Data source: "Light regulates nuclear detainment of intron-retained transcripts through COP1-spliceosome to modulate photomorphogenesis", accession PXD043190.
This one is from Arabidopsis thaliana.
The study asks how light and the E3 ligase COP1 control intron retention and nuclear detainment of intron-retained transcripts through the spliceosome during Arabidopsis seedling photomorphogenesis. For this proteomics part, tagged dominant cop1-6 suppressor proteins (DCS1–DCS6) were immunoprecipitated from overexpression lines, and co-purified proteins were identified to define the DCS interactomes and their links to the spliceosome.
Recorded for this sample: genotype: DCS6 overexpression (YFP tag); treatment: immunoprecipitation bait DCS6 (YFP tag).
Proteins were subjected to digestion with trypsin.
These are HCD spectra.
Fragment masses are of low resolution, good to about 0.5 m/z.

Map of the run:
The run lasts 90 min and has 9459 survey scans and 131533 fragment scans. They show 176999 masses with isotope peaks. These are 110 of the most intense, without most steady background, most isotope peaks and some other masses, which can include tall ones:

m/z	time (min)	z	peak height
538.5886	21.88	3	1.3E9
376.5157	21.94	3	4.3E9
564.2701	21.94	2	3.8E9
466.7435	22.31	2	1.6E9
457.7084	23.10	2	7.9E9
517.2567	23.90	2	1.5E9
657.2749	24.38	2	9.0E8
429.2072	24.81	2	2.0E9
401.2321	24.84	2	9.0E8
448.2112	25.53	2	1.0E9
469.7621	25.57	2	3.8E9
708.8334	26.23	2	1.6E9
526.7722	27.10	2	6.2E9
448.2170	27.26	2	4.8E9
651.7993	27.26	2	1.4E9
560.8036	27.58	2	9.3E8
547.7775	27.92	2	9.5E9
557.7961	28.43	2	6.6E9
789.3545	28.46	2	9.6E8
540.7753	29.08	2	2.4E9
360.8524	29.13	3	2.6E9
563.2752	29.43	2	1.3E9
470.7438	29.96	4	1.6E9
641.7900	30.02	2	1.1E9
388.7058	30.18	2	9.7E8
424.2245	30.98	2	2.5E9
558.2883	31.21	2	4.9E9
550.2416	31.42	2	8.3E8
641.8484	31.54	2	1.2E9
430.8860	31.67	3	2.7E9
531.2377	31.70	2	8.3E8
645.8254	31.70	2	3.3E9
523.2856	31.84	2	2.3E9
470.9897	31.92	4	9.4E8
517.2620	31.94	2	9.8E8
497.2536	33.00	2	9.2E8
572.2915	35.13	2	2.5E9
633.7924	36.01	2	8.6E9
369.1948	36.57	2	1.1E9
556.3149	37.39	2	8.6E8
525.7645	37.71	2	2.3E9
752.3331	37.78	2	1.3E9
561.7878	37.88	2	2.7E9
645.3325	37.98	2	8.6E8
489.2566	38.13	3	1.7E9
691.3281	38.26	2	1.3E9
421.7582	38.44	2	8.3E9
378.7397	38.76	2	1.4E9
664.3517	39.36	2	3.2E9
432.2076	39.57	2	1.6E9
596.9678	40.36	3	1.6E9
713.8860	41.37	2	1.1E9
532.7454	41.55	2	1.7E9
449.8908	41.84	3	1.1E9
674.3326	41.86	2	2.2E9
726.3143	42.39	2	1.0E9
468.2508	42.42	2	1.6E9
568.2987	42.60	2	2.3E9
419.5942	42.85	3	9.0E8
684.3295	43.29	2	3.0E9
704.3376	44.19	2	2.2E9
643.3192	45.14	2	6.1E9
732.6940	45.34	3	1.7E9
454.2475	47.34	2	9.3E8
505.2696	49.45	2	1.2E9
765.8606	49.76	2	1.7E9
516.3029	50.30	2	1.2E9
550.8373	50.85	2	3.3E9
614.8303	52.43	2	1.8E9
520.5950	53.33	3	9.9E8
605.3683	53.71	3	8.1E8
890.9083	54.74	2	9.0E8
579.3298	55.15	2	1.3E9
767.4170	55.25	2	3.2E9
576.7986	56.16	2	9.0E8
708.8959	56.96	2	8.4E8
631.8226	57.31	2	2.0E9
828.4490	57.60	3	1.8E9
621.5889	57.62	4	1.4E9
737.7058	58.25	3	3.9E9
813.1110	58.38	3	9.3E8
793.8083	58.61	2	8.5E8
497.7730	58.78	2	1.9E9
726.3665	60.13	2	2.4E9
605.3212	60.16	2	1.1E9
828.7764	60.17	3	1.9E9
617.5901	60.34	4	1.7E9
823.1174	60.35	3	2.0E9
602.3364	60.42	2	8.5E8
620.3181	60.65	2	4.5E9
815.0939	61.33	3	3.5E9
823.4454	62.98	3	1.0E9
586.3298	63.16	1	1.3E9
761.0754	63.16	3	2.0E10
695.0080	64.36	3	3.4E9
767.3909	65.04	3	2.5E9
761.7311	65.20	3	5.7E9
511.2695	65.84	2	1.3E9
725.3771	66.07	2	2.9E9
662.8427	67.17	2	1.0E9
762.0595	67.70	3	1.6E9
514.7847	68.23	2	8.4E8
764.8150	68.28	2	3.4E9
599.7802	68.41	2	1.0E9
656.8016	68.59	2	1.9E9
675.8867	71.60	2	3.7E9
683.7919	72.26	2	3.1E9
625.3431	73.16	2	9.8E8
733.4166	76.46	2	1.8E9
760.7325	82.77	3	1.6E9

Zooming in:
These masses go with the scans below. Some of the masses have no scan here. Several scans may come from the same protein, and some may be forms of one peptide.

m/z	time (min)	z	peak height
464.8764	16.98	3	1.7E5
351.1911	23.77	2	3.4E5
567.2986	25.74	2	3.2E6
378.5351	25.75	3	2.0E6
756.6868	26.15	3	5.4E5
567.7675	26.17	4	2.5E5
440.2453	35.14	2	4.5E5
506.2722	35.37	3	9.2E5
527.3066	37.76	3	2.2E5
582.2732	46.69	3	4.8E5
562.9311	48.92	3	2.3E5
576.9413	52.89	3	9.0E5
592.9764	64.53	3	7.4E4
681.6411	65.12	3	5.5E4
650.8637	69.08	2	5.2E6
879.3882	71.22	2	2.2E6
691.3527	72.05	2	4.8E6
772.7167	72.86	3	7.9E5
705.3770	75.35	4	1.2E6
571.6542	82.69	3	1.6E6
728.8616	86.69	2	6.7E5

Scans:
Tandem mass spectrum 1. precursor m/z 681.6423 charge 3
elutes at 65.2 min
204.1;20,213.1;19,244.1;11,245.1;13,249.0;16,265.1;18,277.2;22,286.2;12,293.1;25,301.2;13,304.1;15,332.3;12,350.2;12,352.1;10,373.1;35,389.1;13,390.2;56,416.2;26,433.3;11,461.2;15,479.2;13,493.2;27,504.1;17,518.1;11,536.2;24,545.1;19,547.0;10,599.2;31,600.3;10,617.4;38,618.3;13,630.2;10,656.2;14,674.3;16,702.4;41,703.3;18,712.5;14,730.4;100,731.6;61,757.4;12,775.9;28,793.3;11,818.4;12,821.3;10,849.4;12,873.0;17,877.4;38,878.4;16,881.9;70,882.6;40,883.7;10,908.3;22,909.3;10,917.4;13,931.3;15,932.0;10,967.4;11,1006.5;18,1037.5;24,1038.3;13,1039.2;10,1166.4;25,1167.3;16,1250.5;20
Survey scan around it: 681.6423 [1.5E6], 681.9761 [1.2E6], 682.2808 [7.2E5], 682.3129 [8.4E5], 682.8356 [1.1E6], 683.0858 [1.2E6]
ID: ERFPSLFEEDYHPDVY, 99%
Annotated peaks: 286.2 is b2, 433.3 is b3, 493.2 is y4, 599.2 is b5-H2O, 600.3 is b5-H2O M+1, 617.4 is b5 or b10-NH3++, 630.2 is y5, 702.4 is a6, 730.4 is b6, 757.4 is y12++, 775.9 is b12++, 793.3 is y6, 849.4 is a7, 873.0 is b14-H2O++, 877.4 is b7, 878.4 is b7 M+1, 881.9 is b14++, 908.3 is y7, 909.3 is y7 M+1, 931.3 is b15++, 1006.5 is b8, 1037.5 is y8, 1038.3 is y8 M+1, 1166.4 is y9, 1167.3 is y9 M+1, 1250.5 is b10

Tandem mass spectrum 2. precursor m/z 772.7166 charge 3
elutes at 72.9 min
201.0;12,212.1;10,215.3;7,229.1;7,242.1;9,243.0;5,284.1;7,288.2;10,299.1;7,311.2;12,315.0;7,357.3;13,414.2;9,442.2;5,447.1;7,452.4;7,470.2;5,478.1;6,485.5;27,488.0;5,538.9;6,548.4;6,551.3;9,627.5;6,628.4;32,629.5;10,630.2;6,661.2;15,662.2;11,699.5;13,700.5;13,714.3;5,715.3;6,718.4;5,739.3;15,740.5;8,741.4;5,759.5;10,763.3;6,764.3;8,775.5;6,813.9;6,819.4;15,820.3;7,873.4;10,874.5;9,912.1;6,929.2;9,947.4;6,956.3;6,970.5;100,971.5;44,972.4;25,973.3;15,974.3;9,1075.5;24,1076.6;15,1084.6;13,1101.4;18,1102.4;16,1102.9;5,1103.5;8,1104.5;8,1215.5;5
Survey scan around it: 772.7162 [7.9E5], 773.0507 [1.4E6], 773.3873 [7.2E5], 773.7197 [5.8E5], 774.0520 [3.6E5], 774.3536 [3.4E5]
ID: IQSLPEAYAEIMPNMPNEIR, 99%
Annotated peaks: 242.1 is b2, 288.2 is y2, 311.2 is b3-H2O, 442.2 is b4, 551.3 is y9++, 628.4 is y5, 629.5 is y5 M+1, 739.3 is b7, 759.5 is y6, 873.4 is y7, 970.5 is y8, 971.5 is y8 M+1, 1084.6 is b10-H2O or y9-NH3, 1101.4 is y9, 1215.5 is b11

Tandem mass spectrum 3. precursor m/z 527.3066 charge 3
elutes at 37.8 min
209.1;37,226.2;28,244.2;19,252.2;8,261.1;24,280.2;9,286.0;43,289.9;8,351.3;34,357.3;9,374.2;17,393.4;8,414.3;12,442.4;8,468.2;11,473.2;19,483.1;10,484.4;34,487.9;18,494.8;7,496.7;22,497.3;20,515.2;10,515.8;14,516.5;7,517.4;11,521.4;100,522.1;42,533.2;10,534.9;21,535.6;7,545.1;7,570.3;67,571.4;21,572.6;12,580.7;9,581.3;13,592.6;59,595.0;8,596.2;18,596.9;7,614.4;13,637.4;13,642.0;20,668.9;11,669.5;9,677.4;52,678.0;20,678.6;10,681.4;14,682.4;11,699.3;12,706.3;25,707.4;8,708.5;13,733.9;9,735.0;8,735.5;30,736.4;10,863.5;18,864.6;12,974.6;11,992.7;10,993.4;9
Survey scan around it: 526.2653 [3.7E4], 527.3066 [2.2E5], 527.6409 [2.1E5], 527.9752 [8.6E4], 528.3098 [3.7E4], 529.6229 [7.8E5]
ID: EPAVDKLKEPVLNK, 99%
Annotated peaks: 209.1 is b2-H2O, 261.1 is y2, 286.0 is y5++, 374.2 is y3, 414.3 is y7++, 473.2 is y4, 484.4 is y13+++, 521.4 is p-H2O+++, 534.9 is y9++, 570.3 is y5, 571.4 is y5 M+1, 592.6 is y10++, 642.0 is y11++, 677.4 is y12++, 681.4 is y6-H2O, 699.3 is y6, 708.5 is b13-H2O++

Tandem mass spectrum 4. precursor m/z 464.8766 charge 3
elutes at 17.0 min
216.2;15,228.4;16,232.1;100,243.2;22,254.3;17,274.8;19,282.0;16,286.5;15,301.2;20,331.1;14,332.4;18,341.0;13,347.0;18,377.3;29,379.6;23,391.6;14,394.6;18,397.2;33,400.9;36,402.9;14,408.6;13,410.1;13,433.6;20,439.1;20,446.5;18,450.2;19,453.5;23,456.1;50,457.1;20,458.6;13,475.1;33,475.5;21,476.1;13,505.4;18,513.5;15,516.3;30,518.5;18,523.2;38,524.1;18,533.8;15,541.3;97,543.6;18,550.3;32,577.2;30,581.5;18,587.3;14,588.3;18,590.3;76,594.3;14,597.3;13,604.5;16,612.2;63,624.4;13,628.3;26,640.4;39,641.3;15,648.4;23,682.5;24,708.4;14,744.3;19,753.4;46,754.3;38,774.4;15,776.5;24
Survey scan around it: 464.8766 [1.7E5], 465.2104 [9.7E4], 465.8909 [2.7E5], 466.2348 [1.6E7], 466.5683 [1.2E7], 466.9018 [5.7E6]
ID: HGSDSGVYDKDGR, 99%
Annotated peaks: 232.1 is y2, 377.3 is y6++, 397.2 is b4, 541.3 is b6, 581.5 is b11++, 590.3 is y5, 628.3 is y12++, 640.4 is b7, 641.3 is b7 M+1, 753.4 is y6

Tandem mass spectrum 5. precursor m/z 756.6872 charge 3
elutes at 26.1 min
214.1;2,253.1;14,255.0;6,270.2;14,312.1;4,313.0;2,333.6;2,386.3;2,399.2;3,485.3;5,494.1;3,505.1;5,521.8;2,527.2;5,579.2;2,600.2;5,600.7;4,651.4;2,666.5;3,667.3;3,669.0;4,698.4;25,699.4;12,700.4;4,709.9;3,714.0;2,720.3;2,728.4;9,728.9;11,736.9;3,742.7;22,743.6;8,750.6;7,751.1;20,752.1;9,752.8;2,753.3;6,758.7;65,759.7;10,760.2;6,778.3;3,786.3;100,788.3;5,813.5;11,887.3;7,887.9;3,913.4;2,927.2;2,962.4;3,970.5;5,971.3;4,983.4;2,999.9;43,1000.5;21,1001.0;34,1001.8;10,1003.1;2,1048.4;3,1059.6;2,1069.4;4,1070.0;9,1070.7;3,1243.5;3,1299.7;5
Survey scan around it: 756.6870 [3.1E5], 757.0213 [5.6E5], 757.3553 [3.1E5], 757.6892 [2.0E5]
ID: LRPESDDRTESTQSSYSGPR, 99%
Annotated peaks: 253.1 is b2-NH3, 270.2 is b2, 399.2 is y4-NH3, 485.3 is b8++, 579.2 is y5, 698.4 is b6, 699.4 is b6 M+1, 728.4 is y13++, 751.1 is p-H2O+++, 758.7 is b13++, 786.3 is y14++, 813.5 is b7, 927.2 is b16++, 970.5 is b17++, 999.9 is y18++, 1069.4 is y10, 1070.7 is b9, 1299.7 is y12

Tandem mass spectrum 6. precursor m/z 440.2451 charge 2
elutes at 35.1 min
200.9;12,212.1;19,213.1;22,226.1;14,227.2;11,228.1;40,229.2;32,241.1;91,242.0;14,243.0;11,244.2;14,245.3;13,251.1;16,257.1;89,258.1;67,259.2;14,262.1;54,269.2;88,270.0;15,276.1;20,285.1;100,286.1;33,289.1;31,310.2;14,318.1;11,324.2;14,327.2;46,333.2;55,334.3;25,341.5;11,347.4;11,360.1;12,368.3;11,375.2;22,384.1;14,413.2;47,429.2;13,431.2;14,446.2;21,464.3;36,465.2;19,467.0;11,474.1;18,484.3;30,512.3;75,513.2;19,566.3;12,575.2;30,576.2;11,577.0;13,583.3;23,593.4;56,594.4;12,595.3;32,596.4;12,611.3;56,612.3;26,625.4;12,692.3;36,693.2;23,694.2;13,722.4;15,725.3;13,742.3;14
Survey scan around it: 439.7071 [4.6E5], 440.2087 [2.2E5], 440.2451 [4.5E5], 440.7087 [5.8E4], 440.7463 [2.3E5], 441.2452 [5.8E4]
ID: HFVQVLH, 90%
Annotated peaks: 257.1 is a2, 269.2 is y2, 285.1 is b2, 368.3 is y3, 384.1 is b3, 431.2 is p-H2O++, 512.3 is b4, 513.2 is b4 M+1, 595.3 is y5, 596.4 is y5 M+1, 611.3 is b5, 612.3 is b5 M+1, 742.3 is y6

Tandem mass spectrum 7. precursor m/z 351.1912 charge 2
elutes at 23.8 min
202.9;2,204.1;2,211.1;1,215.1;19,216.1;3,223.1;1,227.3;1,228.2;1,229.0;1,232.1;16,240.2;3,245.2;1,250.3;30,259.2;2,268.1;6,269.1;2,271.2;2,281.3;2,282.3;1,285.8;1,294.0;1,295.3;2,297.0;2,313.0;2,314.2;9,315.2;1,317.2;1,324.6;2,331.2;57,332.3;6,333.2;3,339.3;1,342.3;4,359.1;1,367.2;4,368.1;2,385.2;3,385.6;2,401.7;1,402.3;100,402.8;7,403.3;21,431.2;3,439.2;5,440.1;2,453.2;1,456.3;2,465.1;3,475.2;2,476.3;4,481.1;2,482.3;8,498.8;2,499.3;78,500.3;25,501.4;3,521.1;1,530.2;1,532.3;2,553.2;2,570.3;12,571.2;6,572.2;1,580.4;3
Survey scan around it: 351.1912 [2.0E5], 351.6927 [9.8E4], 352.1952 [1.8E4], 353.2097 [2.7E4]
ID: MAPAVGR, 99%
Annotated peaks: 215.1 is y2-NH3, 232.1 is y2, 250.3 is y5++, 314.2 is y3-NH3, 331.2 is y3, 402.3 is y4, 482.3 is y5-NH3, 499.3 is y5, 500.3 is y5 M+1, 570.3 is y6, 571.2 is y6 M+1

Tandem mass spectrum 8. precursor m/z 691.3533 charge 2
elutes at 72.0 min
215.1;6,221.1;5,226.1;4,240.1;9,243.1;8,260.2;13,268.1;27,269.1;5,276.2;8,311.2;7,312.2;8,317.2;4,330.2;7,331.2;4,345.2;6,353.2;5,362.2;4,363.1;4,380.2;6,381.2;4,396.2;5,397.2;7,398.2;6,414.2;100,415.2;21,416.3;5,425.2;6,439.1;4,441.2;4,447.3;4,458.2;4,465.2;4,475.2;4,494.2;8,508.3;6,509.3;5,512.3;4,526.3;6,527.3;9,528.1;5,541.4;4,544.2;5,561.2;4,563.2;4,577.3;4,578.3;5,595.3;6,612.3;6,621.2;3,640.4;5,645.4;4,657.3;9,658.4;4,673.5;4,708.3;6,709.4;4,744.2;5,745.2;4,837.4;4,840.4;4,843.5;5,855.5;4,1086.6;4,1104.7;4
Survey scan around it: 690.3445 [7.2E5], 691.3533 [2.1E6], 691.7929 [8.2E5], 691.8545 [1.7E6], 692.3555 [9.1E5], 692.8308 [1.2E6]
ID: no peptide assigned

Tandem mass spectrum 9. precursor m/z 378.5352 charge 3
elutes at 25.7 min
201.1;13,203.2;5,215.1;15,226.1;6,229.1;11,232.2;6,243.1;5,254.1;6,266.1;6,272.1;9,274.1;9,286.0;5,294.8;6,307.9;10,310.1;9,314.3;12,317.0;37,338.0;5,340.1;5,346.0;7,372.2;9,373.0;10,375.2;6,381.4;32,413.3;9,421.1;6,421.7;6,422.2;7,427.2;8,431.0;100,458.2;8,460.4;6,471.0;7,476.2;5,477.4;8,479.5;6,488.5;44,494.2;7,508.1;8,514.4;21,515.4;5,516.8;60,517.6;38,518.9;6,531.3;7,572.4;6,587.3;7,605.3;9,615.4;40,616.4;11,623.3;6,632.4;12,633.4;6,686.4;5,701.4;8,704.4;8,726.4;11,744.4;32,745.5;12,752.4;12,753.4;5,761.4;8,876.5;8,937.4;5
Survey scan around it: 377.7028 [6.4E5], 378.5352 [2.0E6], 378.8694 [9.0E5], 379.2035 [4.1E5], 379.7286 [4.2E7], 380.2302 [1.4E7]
ID: TGDVETSLRR, 99%
Annotated peaks: 274.1 is b3, 307.9 is y5-H2O++, 317.0 is y5++, 381.4 is y6++, 427.2 is y3-NH3, 431.0 is y7++, 488.5 is y8++, 516.8 is y9++, 531.3 is y4, 632.4 is y5, 633.4 is y5 M+1, 761.4 is y6

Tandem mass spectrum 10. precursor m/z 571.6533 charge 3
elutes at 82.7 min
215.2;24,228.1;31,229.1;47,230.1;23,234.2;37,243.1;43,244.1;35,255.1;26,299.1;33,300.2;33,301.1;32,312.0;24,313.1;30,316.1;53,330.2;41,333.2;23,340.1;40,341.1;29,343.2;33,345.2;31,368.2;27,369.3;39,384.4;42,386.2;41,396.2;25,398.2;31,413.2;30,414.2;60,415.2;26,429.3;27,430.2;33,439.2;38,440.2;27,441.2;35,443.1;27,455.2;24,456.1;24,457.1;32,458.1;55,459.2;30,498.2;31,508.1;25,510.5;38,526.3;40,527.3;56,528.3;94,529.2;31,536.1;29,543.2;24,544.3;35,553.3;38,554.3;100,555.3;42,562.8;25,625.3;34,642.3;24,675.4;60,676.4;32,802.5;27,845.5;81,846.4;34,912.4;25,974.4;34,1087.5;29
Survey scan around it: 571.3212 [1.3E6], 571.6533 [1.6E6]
ID: SVELPVLEGLENVVSK via the M+1 peak, 99%
Annotated peaks: 215.2 is b4++, 234.2 is y2, 316.1 is b3, 333.2 is y3, 429.3 is b4, 508.1 is b5-H2O, 526.3 is b5, 544.3 is y10++, 625.3 is b6, 642.3 is y12++, 675.4 is y6, 676.4 is y6 M+1, 845.5 is y8, 846.4 is y8 M+1, 974.4 is y9, 1087.5 is y10

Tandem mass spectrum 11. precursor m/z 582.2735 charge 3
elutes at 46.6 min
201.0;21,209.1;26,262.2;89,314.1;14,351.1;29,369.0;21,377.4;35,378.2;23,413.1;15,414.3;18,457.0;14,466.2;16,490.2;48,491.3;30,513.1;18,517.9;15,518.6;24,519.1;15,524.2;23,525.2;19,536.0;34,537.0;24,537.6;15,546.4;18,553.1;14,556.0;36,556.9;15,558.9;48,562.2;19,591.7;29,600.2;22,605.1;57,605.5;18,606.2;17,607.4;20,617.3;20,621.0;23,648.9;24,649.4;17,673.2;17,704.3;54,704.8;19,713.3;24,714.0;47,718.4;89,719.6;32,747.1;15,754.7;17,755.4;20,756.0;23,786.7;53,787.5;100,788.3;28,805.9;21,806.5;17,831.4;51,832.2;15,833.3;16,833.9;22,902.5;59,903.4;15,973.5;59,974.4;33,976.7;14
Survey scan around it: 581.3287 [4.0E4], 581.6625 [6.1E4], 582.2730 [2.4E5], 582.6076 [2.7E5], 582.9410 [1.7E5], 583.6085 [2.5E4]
ID: ATM[+15.9949]EDAHAAILDLDDK, 99%
Annotated peaks: 262.2 is y2, 377.4 is y3, 413.1 is b8-H2O++, 490.2 is y4, 556.0 is y10++, 558.9 is y15+++, 605.1 is y5, 648.9 is y12++, 713.3 is y13++, 718.4 is y6, 719.6 is y6 M+1, 786.7 is y14++, 831.4 is y7, 902.5 is y8, 903.4 is y8 M+1, 973.5 is y9, 974.4 is y9 M+1

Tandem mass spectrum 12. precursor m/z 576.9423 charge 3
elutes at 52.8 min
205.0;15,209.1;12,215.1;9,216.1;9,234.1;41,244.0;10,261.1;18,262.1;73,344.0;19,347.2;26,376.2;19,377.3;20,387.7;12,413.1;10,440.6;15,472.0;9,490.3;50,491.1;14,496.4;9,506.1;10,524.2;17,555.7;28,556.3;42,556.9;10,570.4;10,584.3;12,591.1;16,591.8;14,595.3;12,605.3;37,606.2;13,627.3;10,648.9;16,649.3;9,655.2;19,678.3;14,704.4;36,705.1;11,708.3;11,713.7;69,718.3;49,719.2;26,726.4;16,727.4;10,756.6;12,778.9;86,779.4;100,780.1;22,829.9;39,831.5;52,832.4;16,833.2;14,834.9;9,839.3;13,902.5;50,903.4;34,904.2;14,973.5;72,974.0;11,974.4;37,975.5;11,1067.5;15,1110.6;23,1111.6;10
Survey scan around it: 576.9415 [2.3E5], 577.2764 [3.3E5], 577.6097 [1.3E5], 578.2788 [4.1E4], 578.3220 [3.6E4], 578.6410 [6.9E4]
Compared with scan 11, this peptide measures about 15.99 Da lighter. The peaks in common include that scan's y5, y6, y7, y8, y9, y10++, y12++ and y13++. Moved by the same mass, divided by the ion's charge: that scan's y14++ to 778.9.
ID: ATMEDAHAAILDLDDK, 99%
Annotated peaks: 262.1 is y2, 377.3 is y3, 490.3 is y4, 491.1 is y4 M+1, 555.7 is y10++, 605.3 is y5, 606.2 is y5 M+1, 648.9 is y12++, 713.7 is y13++, 718.3 is y6, 719.2 is y6 M+1, 778.9 is y14++, 831.5 is y7, 832.4 is y7 M+1, 902.5 is y8, 903.4 is y8 M+1, 973.5 is y9, 1110.6 is y10, 1111.6 is y10 M+1

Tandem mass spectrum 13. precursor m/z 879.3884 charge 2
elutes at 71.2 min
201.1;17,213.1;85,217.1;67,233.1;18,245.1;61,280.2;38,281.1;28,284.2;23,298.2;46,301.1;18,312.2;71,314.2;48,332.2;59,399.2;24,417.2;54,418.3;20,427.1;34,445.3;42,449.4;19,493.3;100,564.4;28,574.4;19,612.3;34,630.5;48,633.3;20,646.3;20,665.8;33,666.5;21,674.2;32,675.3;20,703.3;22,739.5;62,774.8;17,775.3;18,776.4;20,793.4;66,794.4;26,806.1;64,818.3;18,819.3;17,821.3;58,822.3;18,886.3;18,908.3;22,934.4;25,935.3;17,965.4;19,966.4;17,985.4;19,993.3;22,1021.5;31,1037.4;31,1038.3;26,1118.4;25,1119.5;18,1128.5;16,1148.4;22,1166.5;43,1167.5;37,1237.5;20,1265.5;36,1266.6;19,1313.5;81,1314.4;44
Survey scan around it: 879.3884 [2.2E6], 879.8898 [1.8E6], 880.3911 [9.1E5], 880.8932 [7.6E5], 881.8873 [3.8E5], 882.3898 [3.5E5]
Relative to scan 1, the neutral mass is about 285.14 Da lighter. Shared peaks include scan 1's y4, y6, y7, y8 and y9. Shifted by that mass, divided by the ion's charge: that scan's b6 to 445.3 (b4 here), b10 to 965.4 (b8 here), b12++ to 633.3 (b10++ here), b14++ to 739.5 (b12++ here).
ID: FPSLFEEDYHPDVY, 99%
Annotated peaks: 217.1 is a2, 245.1 is b2, 281.1 is y2, 314.2 is b3-H2O, 332.2 is b3, 417.2 is a4, 445.3 is b4, 493.3 is y4, 574.4 is b5-H2O, 633.3 is b10++, 703.3 is b6-H2O, 739.5 is b12++, 775.3 is y6-H2O, 776.4 is y6-NH3, 793.4 is y6, 794.4 is y6 M+1, 806.1 is y13++, 908.3 is y7, 965.4 is b8, 1037.4 is y8, 1128.5 is b9, 1166.5 is y9, 1167.5 is y9 M+1, 1237.5 is a10, 1265.5 is b10, 1266.6 is b10 M+1, 1313.5 is y10, 1314.4 is y10 M+1

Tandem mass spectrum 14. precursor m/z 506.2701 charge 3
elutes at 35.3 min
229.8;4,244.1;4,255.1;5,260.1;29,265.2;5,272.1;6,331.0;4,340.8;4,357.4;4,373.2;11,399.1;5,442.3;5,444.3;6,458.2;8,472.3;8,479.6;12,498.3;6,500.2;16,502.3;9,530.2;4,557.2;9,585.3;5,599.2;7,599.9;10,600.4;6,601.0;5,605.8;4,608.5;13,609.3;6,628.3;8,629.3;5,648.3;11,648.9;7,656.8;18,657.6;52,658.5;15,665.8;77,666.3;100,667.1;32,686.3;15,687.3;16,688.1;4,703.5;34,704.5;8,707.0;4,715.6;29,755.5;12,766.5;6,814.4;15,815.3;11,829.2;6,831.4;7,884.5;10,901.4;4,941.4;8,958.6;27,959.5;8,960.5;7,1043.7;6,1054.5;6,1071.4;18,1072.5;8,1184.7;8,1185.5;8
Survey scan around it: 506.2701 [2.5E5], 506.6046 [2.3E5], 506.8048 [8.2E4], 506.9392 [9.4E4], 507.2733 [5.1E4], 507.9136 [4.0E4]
ID: SVDRVEQSNELLK, 99%
Annotated peaks: 260.1 is y2, 373.2 is y3, 458.2 is b4, 502.3 is y4, 530.2 is y9++, 557.2 is b5, 608.5 is y10++, 656.8 is y11-H2O++, 666.3 is y11++, 686.3 is b6, 703.5 is y6, 704.5 is y6 M+1, 715.6 is y12++, 814.4 is b7 or y7-NH3, 831.4 is y7, 901.4 is b8

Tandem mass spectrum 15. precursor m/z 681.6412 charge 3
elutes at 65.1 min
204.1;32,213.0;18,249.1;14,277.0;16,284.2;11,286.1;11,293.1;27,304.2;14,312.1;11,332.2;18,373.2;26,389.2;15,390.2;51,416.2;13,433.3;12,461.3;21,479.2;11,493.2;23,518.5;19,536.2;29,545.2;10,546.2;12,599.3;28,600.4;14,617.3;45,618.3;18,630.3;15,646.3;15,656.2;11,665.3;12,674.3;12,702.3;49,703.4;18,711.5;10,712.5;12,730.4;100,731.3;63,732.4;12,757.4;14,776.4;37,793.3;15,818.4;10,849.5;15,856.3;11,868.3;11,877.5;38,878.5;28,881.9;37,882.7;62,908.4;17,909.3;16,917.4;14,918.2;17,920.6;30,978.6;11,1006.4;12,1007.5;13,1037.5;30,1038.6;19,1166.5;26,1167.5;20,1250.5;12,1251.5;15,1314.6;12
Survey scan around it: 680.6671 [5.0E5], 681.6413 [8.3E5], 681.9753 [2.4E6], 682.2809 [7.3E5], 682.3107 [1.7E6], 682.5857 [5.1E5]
The same precursor as scan 1 and at about the same time. Shared peaks include scan 1's b14++, y4, y5, y6, y7, y8, y9 and y12++.
ID: ERFPSLFEEDYHPDVY, 99%
Annotated peaks: 286.1 is b2, 416.2 is b3-NH3, 433.3 is b3, 493.2 is y4, 599.3 is b5-H2O, 600.4 is b5-H2O M+1, 617.3 is b5, 618.3 is b5 M+1, 630.3 is y5, 712.5 is b6-H2O, 730.4 is b6, 757.4 is y12++, 793.3 is y6, 849.5 is a7, 877.5 is b7, 881.9 is b14++, 908.4 is y7, 1006.4 is b8, 1037.5 is y8, 1038.6 is y8 M+1, 1166.5 is y9, 1167.5 is y9 M+1, 1250.5 is b10

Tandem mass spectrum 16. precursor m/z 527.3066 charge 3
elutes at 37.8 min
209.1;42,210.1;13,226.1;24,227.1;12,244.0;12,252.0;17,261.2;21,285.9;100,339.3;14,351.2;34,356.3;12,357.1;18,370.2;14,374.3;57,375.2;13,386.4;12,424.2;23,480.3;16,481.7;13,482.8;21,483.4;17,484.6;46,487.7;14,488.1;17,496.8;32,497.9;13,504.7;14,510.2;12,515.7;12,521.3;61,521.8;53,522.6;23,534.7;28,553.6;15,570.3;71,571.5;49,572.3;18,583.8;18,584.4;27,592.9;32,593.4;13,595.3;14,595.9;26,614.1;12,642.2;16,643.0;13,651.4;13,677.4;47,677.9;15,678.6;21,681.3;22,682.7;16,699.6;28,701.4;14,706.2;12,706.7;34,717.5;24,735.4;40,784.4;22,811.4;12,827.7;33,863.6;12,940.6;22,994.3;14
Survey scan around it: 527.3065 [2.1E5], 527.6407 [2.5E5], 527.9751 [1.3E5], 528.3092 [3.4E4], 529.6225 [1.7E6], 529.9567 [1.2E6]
The same precursor as scan 3 and at about the same time. The peaks in common include scan 3's y2, y3, y5, y5++, y6, y11++, y12++ and y13+++.
ID: EPAVDKLKEPVLNK, 99%
Annotated peaks: 209.1 is b2-H2O, 261.2 is y2, 285.9 is y5++, 374.3 is y3, 375.2 is y3 M+1, 484.6 is y13+++, 496.8 is b9-H2O++, 521.3 is p-H2O+++, 570.3 is y5, 642.2 is y11++, 677.4 is y12++, 699.6 is y6, 827.7 is y7, 940.6 is y8

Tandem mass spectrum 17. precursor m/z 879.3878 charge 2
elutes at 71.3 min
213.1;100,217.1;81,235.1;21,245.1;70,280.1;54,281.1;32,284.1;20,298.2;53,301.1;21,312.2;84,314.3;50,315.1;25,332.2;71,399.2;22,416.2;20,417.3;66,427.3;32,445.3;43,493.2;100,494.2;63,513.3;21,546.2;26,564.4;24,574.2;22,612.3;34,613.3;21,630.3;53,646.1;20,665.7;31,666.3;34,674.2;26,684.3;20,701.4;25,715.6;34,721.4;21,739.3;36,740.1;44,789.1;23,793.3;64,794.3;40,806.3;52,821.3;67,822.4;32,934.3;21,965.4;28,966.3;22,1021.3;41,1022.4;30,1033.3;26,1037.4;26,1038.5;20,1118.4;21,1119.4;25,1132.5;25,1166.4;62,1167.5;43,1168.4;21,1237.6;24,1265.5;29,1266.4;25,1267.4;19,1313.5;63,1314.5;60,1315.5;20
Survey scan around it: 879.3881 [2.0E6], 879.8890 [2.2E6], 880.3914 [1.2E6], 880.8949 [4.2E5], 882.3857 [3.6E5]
The same precursor as scan 13 and at about the same time. Shared peaks include scan 13's b8, b10, b12++, y4, y6, y8, y9 and y10.
ID: FPSLFEEDYHPDVY, 99%
Annotated peaks: 217.1 is a2, 245.1 is b2, 332.2 is b3, 427.3 is b4-H2O, 445.3 is b4, 493.2 is y4, 564.4 is a5, 574.2 is b5-H2O, 630.3 is y5, 721.4 is b6, 739.3 is b12++, 789.1 is b13++, 793.3 is y6, 794.3 is y6 M+1, 965.4 is b8, 966.3 is b8 M+1, 1037.4 is y8, 1038.5 is y8 M+1, 1166.4 is y9, 1167.5 is y9 M+1, 1237.6 is a10, 1265.5 is b10, 1266.4 is b10 M+1, 1313.5 is y10, 1314.5 is y10 M+1

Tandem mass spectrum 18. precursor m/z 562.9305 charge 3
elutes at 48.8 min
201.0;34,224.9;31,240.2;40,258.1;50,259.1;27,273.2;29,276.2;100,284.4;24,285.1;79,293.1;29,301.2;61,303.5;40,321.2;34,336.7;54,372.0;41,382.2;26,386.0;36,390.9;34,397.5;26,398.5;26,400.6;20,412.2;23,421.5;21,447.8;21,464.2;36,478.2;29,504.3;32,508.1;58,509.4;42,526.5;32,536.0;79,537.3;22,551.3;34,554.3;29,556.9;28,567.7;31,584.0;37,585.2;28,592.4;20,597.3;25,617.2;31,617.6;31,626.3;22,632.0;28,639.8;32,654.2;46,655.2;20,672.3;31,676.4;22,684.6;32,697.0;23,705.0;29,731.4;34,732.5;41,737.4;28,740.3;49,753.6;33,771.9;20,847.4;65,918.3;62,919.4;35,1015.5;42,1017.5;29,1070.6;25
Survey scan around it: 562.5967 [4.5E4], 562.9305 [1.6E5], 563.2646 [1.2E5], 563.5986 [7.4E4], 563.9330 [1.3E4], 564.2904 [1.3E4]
ID: YHFHSPADDLLDEK, 99%
Annotated peaks: 224.9 is b3++, 273.2 is a2, 276.2 is y2, 293.1 is b4++, 301.2 is b2, 336.7 is b5++, 478.2 is b8++, 504.3 is y4, 536.0 is b9++, 585.2 is b4, 592.4 is b10++, 617.2 is y5, 672.3 is b5, 732.5 is y6, 847.4 is y7, 918.3 is y8, 919.4 is y8 M+1, 1015.5 is y9, 1070.6 is b9

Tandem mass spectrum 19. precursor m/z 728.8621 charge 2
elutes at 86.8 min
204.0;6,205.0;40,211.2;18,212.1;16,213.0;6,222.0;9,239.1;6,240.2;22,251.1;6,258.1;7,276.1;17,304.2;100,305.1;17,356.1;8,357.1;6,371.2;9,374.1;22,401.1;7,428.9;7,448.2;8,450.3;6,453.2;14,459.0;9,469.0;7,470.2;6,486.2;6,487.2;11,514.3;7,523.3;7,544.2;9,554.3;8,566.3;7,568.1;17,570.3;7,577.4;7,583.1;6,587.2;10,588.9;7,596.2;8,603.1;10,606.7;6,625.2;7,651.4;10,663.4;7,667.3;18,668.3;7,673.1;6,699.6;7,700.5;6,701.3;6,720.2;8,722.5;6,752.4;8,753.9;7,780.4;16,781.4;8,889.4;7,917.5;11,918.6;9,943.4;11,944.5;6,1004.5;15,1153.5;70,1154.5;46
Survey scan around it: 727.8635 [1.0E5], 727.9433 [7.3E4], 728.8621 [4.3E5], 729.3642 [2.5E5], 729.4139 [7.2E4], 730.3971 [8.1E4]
ID: M[+15.9949]GVPLLEDVLHSM, 99%
Annotated peaks: 205.0 is b2, 276.1 is a3, 304.2 is b3, 356.1 is y3-H2O, 374.1 is y3, 401.1 is b4, 486.2 is a5, 487.2 is y4, 514.3 is b5, 577.4 is y10++, 943.4 is y8, 944.5 is y8 M+1, 1153.5 is y10, 1154.5 is y10 M+1

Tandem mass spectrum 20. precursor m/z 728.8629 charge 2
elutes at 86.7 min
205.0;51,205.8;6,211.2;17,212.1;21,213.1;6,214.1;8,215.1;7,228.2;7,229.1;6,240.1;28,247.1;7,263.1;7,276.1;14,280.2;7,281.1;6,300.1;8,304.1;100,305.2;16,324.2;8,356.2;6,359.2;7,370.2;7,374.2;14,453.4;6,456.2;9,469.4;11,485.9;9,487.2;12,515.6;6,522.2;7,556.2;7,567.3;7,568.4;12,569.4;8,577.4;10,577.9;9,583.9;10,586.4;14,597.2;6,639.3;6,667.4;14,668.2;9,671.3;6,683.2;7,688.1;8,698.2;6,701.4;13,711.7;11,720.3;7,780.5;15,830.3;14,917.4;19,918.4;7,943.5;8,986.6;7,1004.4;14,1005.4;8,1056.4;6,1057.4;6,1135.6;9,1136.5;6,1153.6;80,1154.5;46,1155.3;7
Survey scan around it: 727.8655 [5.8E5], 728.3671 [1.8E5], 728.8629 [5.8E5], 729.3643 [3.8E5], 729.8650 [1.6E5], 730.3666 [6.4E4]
The same precursor as scan 19 and at about the same time. Recurring here: scan 19's b2, b3, y3, y4, y8, y10 and y10++.
ID: M[+15.9949]GVPLLEDVLHSM, 99%
Annotated peaks: 205.0 is b2, 276.1 is a3, 304.1 is b3, 356.2 is y3-H2O, 374.2 is y3, 487.2 is y4, 568.4 is y5-H2O or y10-H2O++, 577.4 is y10++, 586.4 is y5, 683.2 is y6-H2O, 701.4 is y6, 830.3 is y7, 943.5 is y8, 1056.4 is y9, 1135.6 is y10-H2O, 1136.5 is y10-H2O M+1, 1153.6 is y10, 1154.5 is y10 M+1

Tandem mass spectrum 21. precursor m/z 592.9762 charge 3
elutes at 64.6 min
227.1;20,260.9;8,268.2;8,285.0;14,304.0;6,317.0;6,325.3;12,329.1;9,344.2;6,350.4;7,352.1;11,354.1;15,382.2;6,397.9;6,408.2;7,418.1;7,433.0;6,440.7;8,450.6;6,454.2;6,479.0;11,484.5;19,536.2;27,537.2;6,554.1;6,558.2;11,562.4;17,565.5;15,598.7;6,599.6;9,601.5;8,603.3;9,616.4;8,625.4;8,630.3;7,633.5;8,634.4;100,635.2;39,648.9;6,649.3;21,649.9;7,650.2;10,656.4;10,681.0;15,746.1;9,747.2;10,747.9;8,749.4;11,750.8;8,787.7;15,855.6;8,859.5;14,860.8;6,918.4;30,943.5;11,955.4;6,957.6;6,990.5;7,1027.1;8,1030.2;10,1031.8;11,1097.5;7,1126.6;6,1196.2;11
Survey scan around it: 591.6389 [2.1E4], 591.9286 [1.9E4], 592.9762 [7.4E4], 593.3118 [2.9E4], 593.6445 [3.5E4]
ID: DKEYLPLNGLPEFNK, 99%
Annotated peaks: 227.1 is b2-NH3, 260.9 is y2, 325.3 is b5++, 408.2 is y3, 536.2 is b4, 616.4 is y5-H2O, 634.4 is y5, 649.3 is b5, 747.2 is y6, 859.5 is b7, 918.4 is y8, 955.4 is b8-H2O, 1031.8 is y9, 1126.6 is b10-NH3

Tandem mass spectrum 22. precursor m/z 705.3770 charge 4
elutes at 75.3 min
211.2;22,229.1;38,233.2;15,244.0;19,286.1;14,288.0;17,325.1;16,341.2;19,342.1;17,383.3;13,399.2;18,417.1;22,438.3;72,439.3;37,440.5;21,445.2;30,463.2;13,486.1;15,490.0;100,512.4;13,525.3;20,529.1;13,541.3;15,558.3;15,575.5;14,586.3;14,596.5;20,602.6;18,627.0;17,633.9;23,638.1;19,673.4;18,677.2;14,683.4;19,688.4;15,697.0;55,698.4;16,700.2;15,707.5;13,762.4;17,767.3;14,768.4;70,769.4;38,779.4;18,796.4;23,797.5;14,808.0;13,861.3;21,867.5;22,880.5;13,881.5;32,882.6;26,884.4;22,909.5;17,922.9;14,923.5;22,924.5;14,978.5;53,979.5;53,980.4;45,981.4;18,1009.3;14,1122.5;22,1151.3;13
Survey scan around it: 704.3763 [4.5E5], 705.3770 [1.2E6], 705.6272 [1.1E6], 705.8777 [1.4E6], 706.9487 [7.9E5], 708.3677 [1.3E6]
ID: EYGLIDAVIDDGKPGLIAPIGDGTPPPK, 99%
Annotated peaks: 341.2 is y3, 438.3 is y4, 445.2 is b4-H2O, 463.2 is b4, 490.0 is y10++, 525.3 is y11++, 558.3 is b5-H2O, 596.5 is y6, 762.4 is b7, 768.4 is y8, 769.4 is y8 M+1, 779.4 is y16++, 808.0 is y17++, 861.3 is b8, 881.5 is y9, 922.9 is y19++, 978.5 is y10, 979.5 is y20++

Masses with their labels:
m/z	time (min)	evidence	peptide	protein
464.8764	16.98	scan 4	HGSDSGVYDKDGR	PXG4
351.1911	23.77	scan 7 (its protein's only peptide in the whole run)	MAPAVGR	At2g24580 (rests on one peptide)
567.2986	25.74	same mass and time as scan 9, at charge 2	TGDVETSLRR	PPC4-2
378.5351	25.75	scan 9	TGDVETSLRR	PPC4-2
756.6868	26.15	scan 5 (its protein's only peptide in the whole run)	LRPESDDRTESTQSSYSGPR	Putative peptide transporter protein (Q8VZN7) (rests on one peptide)
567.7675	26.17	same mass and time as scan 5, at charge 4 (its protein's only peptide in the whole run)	LRPESDDRTESTQSSYSGPR	Putative peptide transporter protein (Q8VZN7) (rests on one peptide)
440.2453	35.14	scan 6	HFVQVLH	Multiple inositol polyphosphate phosphatase 1 (A0A7G2DS08)
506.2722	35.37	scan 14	SVDRVEQSNELLK	At5g15980
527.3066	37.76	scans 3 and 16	EPAVDKLKEPVLNK	Multiple inositol polyphosphate phosphatase 1 (A0A7G2DS08)
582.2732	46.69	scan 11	ATM[+15.9949]EDAHAAILDLDDK	PPC4-2
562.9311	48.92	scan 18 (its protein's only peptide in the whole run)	YHFHSPADDLLDEK	Enhancer of polycomb-like protein (A0A654FYD5) (rests on one peptide)
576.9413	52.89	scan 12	ATMEDAHAAILDLDDK	PPC4-2
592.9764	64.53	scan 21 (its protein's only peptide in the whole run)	DKEYLPLNGLPEFNK	ASP4 (rests on one peptide)
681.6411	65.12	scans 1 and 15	ERFPSLFEEDYHPDVY	Multiple inositol polyphosphate phosphatase 1 (A0A7G2DS08)
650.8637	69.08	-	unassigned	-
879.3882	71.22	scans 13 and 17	FPSLFEEDYHPDVY	Multiple inositol polyphosphate phosphatase 1 (A0A7G2DS08)
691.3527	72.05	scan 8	unassigned	-
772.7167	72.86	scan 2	IQSLPEAYAEIMPNMPNEIR	Centromere protein O (A0A5S9Y3F0)
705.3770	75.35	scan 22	EYGLIDAVIDDGKPGLIAPIGDGTPPPK	CLPP3
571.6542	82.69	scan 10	SVELPVLEGLENVVSK via the M+1 peak	EHD2
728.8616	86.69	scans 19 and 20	M[+15.9949]GVPLLEDVLHSM	Multiple inositol polyphosphate phosphatase 1 (A0A7G2DS08)

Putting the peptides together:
- Scans 1, 3, 6, 13, 15, 16, 17, 19 and 20: 5 peptides of Multiple inositol polyphosphate phosphatase 1 (AT9943_LOCUS815, A0A7G2DS08). These scans cover residues 140-155, 221-234, 306-318 and 411-417 of its 487 residues.
- Scans 9, 11 and 12: 2 peptides of Probable protein phosphatase 2C 21 (PPC4-2, O81716). These scans cover residues 34-49 and 84-93 of its 355 residues.